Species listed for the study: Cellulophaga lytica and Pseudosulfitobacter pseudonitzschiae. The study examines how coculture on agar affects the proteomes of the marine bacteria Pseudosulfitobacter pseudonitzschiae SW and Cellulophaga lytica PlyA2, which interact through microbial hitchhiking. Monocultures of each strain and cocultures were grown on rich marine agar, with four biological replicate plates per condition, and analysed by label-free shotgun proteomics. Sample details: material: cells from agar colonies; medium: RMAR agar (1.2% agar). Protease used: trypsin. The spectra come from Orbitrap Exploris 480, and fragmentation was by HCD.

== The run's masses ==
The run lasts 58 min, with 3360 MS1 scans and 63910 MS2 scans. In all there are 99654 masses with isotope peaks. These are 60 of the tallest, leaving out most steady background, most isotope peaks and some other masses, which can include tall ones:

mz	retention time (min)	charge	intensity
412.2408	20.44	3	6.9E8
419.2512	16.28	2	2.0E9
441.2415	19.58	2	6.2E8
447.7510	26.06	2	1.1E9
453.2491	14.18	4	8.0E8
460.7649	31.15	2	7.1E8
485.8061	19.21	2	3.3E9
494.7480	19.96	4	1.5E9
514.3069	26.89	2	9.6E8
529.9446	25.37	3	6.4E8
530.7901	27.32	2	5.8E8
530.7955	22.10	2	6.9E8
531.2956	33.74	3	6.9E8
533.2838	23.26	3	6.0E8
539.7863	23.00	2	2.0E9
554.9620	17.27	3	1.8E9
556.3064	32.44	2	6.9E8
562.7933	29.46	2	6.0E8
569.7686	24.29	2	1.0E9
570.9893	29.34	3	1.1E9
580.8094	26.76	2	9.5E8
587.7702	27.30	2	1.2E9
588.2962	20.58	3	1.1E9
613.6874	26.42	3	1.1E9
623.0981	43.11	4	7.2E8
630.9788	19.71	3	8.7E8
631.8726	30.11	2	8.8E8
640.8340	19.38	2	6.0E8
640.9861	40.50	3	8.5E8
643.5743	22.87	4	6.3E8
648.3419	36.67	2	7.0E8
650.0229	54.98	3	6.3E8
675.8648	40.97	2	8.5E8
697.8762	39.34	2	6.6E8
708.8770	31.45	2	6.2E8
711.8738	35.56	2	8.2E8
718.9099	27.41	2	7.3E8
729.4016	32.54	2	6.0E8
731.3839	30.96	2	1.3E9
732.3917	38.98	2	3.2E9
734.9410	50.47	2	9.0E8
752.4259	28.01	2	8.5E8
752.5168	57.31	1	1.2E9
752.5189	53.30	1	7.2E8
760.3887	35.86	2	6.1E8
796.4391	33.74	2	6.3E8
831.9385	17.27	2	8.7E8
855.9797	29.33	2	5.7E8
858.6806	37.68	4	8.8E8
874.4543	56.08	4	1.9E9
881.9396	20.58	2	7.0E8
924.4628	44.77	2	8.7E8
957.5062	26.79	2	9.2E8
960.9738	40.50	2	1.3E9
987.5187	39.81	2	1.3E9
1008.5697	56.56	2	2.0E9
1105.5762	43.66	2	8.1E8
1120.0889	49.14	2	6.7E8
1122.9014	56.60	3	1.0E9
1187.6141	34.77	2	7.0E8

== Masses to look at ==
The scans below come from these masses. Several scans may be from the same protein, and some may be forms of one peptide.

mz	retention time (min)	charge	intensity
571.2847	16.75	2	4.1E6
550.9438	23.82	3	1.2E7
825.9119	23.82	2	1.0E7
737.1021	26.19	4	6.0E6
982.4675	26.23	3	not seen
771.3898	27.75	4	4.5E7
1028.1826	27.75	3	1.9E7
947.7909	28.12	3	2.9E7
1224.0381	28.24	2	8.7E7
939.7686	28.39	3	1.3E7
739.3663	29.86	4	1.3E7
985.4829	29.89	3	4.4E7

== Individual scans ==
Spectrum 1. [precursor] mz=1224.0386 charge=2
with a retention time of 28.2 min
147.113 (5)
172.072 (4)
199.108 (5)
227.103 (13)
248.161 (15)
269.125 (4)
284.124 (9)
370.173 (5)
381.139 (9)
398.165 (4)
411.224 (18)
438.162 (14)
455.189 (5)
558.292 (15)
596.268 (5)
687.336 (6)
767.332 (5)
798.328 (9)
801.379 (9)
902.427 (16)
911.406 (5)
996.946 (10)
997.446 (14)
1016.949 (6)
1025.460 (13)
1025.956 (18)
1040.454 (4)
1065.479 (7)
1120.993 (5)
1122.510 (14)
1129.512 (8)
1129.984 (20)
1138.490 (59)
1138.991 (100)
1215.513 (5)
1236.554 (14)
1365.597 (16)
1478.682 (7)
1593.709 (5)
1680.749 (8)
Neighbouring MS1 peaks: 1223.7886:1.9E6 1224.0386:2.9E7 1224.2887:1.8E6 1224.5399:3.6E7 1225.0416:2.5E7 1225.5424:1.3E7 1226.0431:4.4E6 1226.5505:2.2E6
Identified fragments: 1129.984 = y20-17^2 | 411.224 = y3 | 1025.956 = y18^2 M+1 | 1365.597 = y11 | 902.427 = y7 | 558.292 = y4 | 248.161 = y2 | 1236.554 = y10 | 438.162 = b5-17 | 1122.510 = y9 | 997.446 = y17^2 M+1 | 227.103 = int PE | 1025.460 = y18^2 | 996.946 = y17^2 | 284.124 = int PEG | 381.139 = b4-17 | 801.379 = y6 | 1680.749 = y14 | 1478.682 = y12 | 687.336 = y5 | 1016.949 = y18-17^2 | 199.108 = int PE-28 | 370.173 = a4 | 1215.513 = parent-17^2 | 596.268 = int PEGPSQ | 147.113 = y1 | 767.332 = b8 | 1593.709 = y13 | 455.189 = b5 | 398.165 = b4 | 269.125 = b3 | 172.072 = b2
Likeliest peptide: GNPEGPSQSDIENGYTNEFYTK
Posterior probability: 99%

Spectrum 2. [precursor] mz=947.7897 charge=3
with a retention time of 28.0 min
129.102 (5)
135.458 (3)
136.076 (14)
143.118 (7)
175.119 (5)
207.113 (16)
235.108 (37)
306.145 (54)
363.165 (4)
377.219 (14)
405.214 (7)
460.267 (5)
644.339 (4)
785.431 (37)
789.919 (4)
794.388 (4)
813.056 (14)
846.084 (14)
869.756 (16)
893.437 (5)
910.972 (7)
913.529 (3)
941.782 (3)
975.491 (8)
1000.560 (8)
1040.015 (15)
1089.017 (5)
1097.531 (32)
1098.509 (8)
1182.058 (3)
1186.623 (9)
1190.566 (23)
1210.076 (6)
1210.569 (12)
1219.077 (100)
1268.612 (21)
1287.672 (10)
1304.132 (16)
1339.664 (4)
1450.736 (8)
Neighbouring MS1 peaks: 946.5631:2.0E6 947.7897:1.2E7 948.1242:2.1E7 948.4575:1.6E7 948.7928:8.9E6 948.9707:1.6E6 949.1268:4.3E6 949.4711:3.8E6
Identified fragments: 1219.077 = y20^2 | 306.145 = b3 | 785.431 = y6 | 235.108 = b2 | 1097.531 = y18^2 | 1190.566 = y19^2 | 1268.612 = y21^2 | 1304.132 = y22^2 | 207.113 = a2 | 869.756 = y22^3 | 1040.015 = y17^2 | 377.219 = a4 | 136.076 = imm. Y | 1210.569 = y20-17^2 | 1287.672 = y11 | 1186.623 = y10 | 1000.560 = y8 | 1450.736 = y12 | 975.491 = y16^2 | 910.972 = y15^2 | 405.214 = b4 | 1210.076 = y20-18^2 | 175.119 = y1 | 1089.017 = y18-17^2 | 460.267 = y3 | 893.437 = y23^3 | 644.339 = y11^2 | 789.919 = y13^2 | 913.529 = y7 | 1182.058 = y19-17^2 | 941.782 = parent-18^3
Likeliest peptide: YAAVGWDEENQKYTGESKPVEWVR
Posterior probability: 99%

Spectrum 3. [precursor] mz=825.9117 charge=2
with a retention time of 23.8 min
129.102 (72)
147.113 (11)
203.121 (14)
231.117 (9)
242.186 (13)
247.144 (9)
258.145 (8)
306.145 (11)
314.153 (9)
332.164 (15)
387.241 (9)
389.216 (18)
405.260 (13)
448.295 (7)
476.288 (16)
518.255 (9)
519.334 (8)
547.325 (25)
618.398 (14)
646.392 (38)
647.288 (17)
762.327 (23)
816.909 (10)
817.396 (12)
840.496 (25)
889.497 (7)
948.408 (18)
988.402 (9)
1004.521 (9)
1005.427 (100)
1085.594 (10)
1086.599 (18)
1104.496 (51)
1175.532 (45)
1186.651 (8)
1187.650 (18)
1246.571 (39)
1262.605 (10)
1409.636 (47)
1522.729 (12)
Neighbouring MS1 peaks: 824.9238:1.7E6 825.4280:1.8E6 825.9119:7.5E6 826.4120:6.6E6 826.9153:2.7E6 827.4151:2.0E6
Identified fragments: 1005.427 = y8 | 129.102 = y1-18 | 1104.496 = y9 | 1409.636 = y12 | 1175.532 = y10 | 1246.571 = y11 | 646.392 = b6 | 547.325 = b5 | 762.327 = y6 | 948.408 = y7 | 389.216 = y3 | 476.288 = b4 | 618.398 = a6 | 242.186 = b2 | 817.396 = parent-17^2 | 1522.729 = y13 | 306.145 = int YAA | 147.113 = y1 | 816.909 = parent-18^2 | 1262.605 = b11 | 988.402 = y8-17 | 1004.521 = b9 | 518.255 = y4 | 387.241 = b3-18 | 258.145 = y2-17 | 448.295 = a4 | 889.497 = b8
Likeliest peptide: KLYAAVGWDEENQK
Posterior probability: 99%
Probably mixed in: MVTMTGSTPVGQQIAK [z=2] - 231.117 = b2 | 332.164 = b3 | 840.496 = y8 | 1085.594 = y11 | 1186.651 = y12

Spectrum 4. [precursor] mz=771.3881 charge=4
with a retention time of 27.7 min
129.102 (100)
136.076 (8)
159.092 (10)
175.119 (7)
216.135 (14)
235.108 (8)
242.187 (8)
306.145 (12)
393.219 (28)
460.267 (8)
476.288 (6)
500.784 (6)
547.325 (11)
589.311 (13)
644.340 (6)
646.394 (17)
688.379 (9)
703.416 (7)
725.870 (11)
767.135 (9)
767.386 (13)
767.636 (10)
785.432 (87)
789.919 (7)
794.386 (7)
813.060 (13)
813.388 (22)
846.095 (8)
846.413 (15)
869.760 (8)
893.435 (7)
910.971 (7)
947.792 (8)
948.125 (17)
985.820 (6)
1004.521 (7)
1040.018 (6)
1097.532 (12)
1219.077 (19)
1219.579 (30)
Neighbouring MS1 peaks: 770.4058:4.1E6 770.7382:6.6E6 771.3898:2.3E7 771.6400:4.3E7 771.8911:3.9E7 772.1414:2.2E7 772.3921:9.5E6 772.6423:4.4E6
Compared with scan 2, this peptide measures about 241.18 Da heavier. The peaks in common include scan 2's y11^2, y13^2, y15^2, y17^2, y18^2, y20^2, y22^3 and y23^3. Moved by the same mass: scan 2's b2 to 476.288 (b4 here), b3 to 547.325 (b5 here), b4 to 646.394 (b6 here).
Identified fragments: 785.432 = y6 | 1219.579 = y20^2 M+1 | 393.219 = y6^2 | 813.388 = y20^3 M+1 | 1219.077 = y20^2 | 646.394 = b6 | 948.125 = y24^3 M+1 | 216.135 = int SK | 767.386 = parent-17^4 M+1 | 813.060 = y20^3 | 589.311 = y4 | 306.145 = int YAA | 1097.532 = y18^2 | 547.325 = b5 | 725.870 = y12^2 | 159.092 = imm. W | 767.636 = parent-17^4 M+2 | 688.379 = y5 | 767.135 = parent-17^4 | 869.760 = y22^3 | 242.187 = b2 | 136.076 = imm. Y | 947.792 = y24^3 | 235.108 = int YA | 460.267 = y3 | 893.435 = y23^3 | 703.416 = b7 | 789.919 = y13^2 | 175.119 = y1 | 910.971 = y15^2 | 1004.521 = b9 | 476.288 = b4 | 1040.018 = y17^2 | 500.784 = y8^2 | 644.340 = y11^2
Likeliest peptide: KLYAAVGWDEENQKYTGESKPVEWVR
Posterior probability: 99%

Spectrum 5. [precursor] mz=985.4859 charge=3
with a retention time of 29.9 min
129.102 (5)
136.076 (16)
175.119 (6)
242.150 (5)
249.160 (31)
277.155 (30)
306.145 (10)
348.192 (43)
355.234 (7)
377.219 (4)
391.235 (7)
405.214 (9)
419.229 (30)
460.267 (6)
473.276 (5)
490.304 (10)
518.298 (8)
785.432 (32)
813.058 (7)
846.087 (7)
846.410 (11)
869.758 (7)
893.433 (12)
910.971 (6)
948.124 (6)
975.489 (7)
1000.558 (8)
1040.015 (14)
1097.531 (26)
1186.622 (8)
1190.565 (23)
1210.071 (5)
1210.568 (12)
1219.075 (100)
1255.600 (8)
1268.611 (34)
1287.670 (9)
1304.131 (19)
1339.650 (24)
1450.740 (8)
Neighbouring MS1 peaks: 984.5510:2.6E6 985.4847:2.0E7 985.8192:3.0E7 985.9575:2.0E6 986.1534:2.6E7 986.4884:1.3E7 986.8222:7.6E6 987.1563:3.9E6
Relative to scan 2, the neutral mass is about 113.09 Da heavier. Recurring here: scan 2's y17^2, y18^2, y19^2, y20^2, y21^2, y22^2, y22^3 and y23^3. Moved by the same mass: scan 2's b2 to 348.192 (b3 here), b3 to 419.229 (b4 here), b4 to 518.298 (b5 here).
Identified fragments: 1219.075 = y20^2 | 348.192 = b3 | 1268.611 = y21^2 | 785.432 = y6 | 249.160 = a2 | 277.155 = b2 | 419.229 = b4 | 1097.531 = y18^2 | 1339.650 = y23^2 | 1190.565 = y19^2 | 1304.131 = y22^2 | 136.076 = imm. Y | 1040.015 = y17^2 | 1210.568 = y20-17^2 | 893.433 = y23^3 | 490.304 = a5 | 306.145 = int YAA | 1287.670 = y11 | 405.214 = int YAAV | 1186.622 = y10 | 518.298 = b5 | 1000.558 = y8 | 1450.740 = y12 | 391.235 = a4 | 869.758 = y22^3 | 975.489 = y16^2 | 175.119 = y1 | 910.971 = y15^2 | 460.267 = y3 | 1210.071 = y20-18^2 | 242.150 = int AAV
Likeliest peptide: LYAAVGWDEENQKYTGESKPVEWVR
Posterior probability: 99%

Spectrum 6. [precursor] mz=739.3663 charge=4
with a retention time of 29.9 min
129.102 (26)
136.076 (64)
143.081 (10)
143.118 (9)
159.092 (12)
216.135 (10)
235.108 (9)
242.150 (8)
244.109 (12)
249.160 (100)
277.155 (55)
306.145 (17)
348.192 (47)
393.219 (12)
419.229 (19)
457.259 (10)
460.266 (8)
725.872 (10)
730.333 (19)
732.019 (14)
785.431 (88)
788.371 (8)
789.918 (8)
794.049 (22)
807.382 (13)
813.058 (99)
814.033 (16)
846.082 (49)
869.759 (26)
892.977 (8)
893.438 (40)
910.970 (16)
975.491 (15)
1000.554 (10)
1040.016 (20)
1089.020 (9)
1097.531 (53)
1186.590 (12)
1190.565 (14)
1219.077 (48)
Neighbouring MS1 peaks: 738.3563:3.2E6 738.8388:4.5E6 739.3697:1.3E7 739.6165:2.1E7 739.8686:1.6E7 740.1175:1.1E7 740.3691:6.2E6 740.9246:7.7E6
Same neutral mass as scan 5, at another charge and at about the same time. Shared peaks include scan 5's y15^2, y16^2, y17^2, y18^2, y19^2, y20^2, y22^3 and y23^3.
Identified fragments: 249.160 = a2 | 813.058 = y20^3 | 785.431 = y6 | 136.076 = imm. Y | 277.155 = b2 | 1097.531 = y18^2 | 846.082 = y21^3 | 1219.077 = y20^2 | 348.192 = b3 | 893.438 = y23^3 | 869.759 = y22^3 | 794.049 = y19^3 | 1040.016 = y17^2 | 419.229 = b4 | 306.145 = int YAA | 910.970 = y15^2 | 975.491 = y16^2 | 732.019 = y18^3 | 1190.565 = y19^2 | 159.092 = imm. W | 393.219 = y6^2 | 244.109 = int GW | 216.135 = int SK | 1000.554 = y8 | 725.872 = y12^2 | 143.081 = int AA | 235.108 = int YA | 1089.020 = y18-17^2 | 242.150 = int AAV | 460.266 = y3 | 789.918 = y13^2
Likeliest peptide: LYAAVGWDEENQKYTGESKPVEWVR
Posterior probability: 99%

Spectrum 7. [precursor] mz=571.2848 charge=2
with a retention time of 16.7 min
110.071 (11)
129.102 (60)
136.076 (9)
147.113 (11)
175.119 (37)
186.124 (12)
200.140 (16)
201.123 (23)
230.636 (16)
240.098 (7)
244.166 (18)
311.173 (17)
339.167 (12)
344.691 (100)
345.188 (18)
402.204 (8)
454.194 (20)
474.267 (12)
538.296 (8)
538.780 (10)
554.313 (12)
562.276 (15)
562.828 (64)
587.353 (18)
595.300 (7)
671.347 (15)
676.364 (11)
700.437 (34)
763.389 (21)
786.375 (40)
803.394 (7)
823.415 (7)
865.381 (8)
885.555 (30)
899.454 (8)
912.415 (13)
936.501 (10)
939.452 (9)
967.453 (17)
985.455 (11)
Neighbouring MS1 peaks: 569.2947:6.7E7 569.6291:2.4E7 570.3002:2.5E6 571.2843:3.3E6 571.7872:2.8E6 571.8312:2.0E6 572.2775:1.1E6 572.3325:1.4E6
Identified fragments: none
Likeliest peptide: unknown

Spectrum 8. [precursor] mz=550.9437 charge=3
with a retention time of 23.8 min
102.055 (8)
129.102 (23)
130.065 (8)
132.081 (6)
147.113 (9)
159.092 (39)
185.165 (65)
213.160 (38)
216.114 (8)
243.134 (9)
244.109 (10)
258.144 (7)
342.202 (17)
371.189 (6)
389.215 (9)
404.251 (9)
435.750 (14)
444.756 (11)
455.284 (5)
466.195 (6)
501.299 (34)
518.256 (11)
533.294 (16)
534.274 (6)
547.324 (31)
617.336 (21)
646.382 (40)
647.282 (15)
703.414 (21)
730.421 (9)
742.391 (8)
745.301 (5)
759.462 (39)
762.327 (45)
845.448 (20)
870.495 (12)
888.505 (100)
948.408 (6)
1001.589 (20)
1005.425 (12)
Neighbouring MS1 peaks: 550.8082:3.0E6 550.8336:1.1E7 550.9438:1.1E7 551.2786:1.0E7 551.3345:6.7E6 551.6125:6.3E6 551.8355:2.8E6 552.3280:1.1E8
Same neutral mass as scan 3, at another charge and at about the same time. Shared peaks include that scan's b5, y1, y3, y4, y6, y7 and y8.
Identified fragments: 762.327 = y6 | 159.092 = imm. W | 547.324 = b5 | 129.102 = y1-18 | 703.414 = b7 | 1005.425 = y8 | 518.256 = y4 | 389.215 = y3 | 147.113 = y1 | 102.055 = imm. E | 258.144 = y2-17 | 466.195 = y7-17^2 | 948.408 = y7 | 745.301 = y6-17
Likeliest peptide: KLYAAVGWDEENQK
Posterior probability: 99%
Probably mixed in: VLELLEKEK [z=2] - 213.160 = b2 | 342.202 = b3 | 404.251 = y3 | 455.284 = b4 | 533.294 = y4 | 759.462 = y6 | 888.505 = y7 | 1001.589 = y8

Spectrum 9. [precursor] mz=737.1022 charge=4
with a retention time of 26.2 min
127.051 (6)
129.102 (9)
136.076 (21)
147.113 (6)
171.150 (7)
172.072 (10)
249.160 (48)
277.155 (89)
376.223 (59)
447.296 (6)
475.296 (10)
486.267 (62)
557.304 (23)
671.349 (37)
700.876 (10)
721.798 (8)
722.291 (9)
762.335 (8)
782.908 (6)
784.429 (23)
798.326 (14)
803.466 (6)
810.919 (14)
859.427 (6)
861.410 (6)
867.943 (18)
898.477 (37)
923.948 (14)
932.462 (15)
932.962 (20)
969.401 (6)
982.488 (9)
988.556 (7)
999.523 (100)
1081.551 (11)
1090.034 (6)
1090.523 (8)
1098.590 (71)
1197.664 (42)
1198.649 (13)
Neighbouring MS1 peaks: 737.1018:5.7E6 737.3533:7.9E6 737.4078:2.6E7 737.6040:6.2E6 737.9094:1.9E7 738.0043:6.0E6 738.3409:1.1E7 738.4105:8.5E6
Identified fragments: 136.076 = imm. Y | 932.962 = y15^2 M+1 | 867.943 = y14^2 | 932.462 = y15^2 | 923.948 = y15-17^2 | 810.919 = y13^2 | 172.072 = b2 | 700.876 = y11^2 | 129.102 = y1-18 | 859.427 = y14-17^2 | 147.113 = y1 | 1090.034 = y18^2 | 969.401 = b10
Likeliest peptide: GNPEGPSQSDIENGYTNEFYTKEIKK
Posterior probability: 90%
Probably mixed in: LYVVTNLNAPNQK [z=2] - 277.155 = b2 | 376.223 = b3 | 475.296 = b4 | 486.267 = y4 | 557.304 = y5 | 671.349 = y6 | 784.429 = y7 | 803.466 = b7 | 898.477 = y8 | 999.523 = y9 | 1098.590 = y10 | 1197.664 = y11

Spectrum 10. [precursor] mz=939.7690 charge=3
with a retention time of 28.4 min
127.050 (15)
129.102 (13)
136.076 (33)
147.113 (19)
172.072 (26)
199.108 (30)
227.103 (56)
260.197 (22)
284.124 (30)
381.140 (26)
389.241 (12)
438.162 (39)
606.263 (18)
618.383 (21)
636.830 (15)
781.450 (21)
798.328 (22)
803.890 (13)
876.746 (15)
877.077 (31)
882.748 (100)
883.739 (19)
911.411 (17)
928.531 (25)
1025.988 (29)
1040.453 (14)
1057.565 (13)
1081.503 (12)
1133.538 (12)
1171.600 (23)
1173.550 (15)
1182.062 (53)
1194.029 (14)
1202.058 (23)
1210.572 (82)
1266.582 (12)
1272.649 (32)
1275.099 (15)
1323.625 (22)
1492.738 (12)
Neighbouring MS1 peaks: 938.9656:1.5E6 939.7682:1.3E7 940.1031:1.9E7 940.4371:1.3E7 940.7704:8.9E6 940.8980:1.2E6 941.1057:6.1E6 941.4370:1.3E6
Relative to scan 9, the neutral mass is about 128.09 Da lighter. The peaks in common include that scan's b2 and y1. Shifted by that mass, divided by the ion's charge: that scan's y11^2 to 636.830 (y10^2 here), y14^2 to 803.890 (y13^2 here), y18^2 to 1025.988 (y17^2 here).
Identified fragments: 882.748 = y23^3 | 1210.572 = y21^2 | 227.103 = int PE | 1182.062 = y20^2 | 438.162 = b5-17 | 136.076 = imm. Y | 1272.649 = y10 | 199.108 = int PE-28 | 284.124 = int PEG | 1025.988 = y17^2 | 172.072 = b2 | 381.140 = b4-17 | 928.531 = y7 | 1171.600 = y9 | 1202.058 = y21-17^2 | 1323.625 = y23^2 | 260.197 = y2 | 781.450 = y6 | 618.383 = y5 | 147.113 = y1 | 1275.099 = y22^2 | 1173.550 = y20-17^2 | 636.830 = y10^2 | 803.890 = y13^2 | 1057.565 = y8 | 129.102 = y1-18 | 1492.738 = y12 | 389.241 = y3 | 1081.503 = y18-17^2 | 1266.582 = y22-17^2 | 1133.538 = y19^2
Likeliest peptide: GNPEGPSQSDIENGYTNEFYTKEIK
Posterior probability: 99%

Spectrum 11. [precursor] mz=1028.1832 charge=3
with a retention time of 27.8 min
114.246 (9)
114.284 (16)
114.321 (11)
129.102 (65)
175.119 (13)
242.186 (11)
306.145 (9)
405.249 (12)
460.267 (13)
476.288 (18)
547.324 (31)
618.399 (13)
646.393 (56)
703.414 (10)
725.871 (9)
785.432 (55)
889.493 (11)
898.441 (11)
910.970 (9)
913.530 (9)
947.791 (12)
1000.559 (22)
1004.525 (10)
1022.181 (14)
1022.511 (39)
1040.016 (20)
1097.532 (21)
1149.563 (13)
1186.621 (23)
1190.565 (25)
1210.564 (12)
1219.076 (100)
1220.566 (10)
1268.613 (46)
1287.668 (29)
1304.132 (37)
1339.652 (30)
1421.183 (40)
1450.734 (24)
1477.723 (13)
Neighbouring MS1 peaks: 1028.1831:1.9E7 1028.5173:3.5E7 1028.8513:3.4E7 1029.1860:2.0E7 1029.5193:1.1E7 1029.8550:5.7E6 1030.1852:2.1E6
The same neutral mass as scan 4, at another charge and at about the same time. The peaks in common include that scan's y3, y6, y12^2, y15^2, y17^2, y18^2, y20^2 and y24^3.
Identified fragments: 1219.076 = y20^2 | 646.393 = b6 | 785.432 = y6 | 1268.613 = y21^2 | 1421.183 = y24^2 | 1022.511 = parent-17^3 | 1304.132 = y22^2 | 547.324 = b5 | 1339.652 = y23^2 | 1287.668 = y11 | 1190.565 = y19^2 | 1450.734 = y12 | 1186.621 = y10 | 1000.559 = y8 | 1097.532 = y18^2 | 1040.016 = y17^2 | 476.288 = b4 | 1022.181 = parent-18^3 | 460.267 = y3 | 1477.723 = y25^2 | 175.119 = y1 | 1149.563 = b20^2 | 618.399 = a6 | 947.791 = y24^3 | 405.249 = b3 | 1210.564 = y20-17^2 | 889.493 = b8 | 242.186 = b2 | 898.441 = b15^2 | 703.414 = b7 | 1004.525 = b9 | 725.871 = y12^2 | 910.970 = y15^2 | 306.145 = int YAA | 913.530 = y7
Likeliest peptide: KLYAAVGWDEENQKYTGESKPVEWVR
Posterior probability: 99%

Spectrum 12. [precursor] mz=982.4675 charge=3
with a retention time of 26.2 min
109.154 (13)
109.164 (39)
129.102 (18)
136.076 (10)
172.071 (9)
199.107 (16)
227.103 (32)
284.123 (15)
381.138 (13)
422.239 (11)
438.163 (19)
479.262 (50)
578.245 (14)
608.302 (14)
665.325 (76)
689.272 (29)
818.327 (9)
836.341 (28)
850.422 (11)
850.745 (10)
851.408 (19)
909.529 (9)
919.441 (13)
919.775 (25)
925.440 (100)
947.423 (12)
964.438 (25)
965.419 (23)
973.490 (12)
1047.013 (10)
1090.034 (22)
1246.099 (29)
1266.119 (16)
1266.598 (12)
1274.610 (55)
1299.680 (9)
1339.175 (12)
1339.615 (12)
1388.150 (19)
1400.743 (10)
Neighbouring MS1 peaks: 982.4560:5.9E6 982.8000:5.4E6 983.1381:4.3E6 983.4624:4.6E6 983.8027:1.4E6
Relative to scan 10, the neutral mass is about 128.10 Da heavier. The peaks in common include that scan's b2. Shifted by that mass, divided by the ion's charge: that scan's y6 to 909.529 (y7 here), y9 to 1299.680 (y10 here), y10 to 1400.743 (y11 here), y17^2 to 1090.034 (y18^2 here), y20^2 to 1246.099 (y21^2 here).
Identified fragments: 925.440 = y24^3 | 1274.610 = y22^2 | 1246.099 = y21^2 | 836.341 = b9-18 | 1090.034 = y18^2 | 438.163 = b5-17 | 129.102 = y1-18 | 1266.119 = y22-17^2 | 284.123 = int PEG | 381.138 = b4-17 | 136.076 = imm. Y | 1400.743 = y11 | 1299.680 = y10 | 909.529 = y7 | 172.071 = b2
Likeliest peptide: GNPEGPSQSDIENGYTNEFYTKEIKK
Posterior probability: 90%

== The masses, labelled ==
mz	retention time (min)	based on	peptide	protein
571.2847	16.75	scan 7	unlabelled	-
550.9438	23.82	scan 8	KLYAAVGWDEENQK	Cytochrome c class I (F0RCI2)
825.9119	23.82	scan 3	KLYAAVGWDEENQK	Cytochrome c class I (F0RCI2)
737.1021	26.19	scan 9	GNPEGPSQSDIENGYTNEFYTKEIKK	Cytochrome c class I (F0RCI2)
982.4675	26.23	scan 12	GNPEGPSQSDIENGYTNEFYTKEIKK	Cytochrome c class I (F0RCI2)
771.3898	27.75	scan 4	KLYAAVGWDEENQKYTGESKPVEWVR	Cytochrome c class I (F0RCI2)
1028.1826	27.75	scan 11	KLYAAVGWDEENQKYTGESKPVEWVR	Cytochrome c class I (F0RCI2)
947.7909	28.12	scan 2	YAAVGWDEENQKYTGESKPVEWVR	Cytochrome c class I (F0RCI2)
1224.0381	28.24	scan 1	GNPEGPSQSDIENGYTNEFYTK	Cytochrome c class I (F0RCI2)
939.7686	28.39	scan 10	GNPEGPSQSDIENGYTNEFYTKEIK	Cytochrome c class I (F0RCI2)
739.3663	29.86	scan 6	LYAAVGWDEENQKYTGESKPVEWVR	Cytochrome c class I (F0RCI2)
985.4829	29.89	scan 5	LYAAVGWDEENQKYTGESKPVEWVR	Cytochrome c class I (F0RCI2)

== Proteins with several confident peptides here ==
- Scans 1, 2, 3, 4, 5, 6, 8, 9, 10, 11 and 12: 7 peptides of Cytochrome c class I (Celly_1856, F0RCI2). These scans cover residues 297-347 of its 442 residues.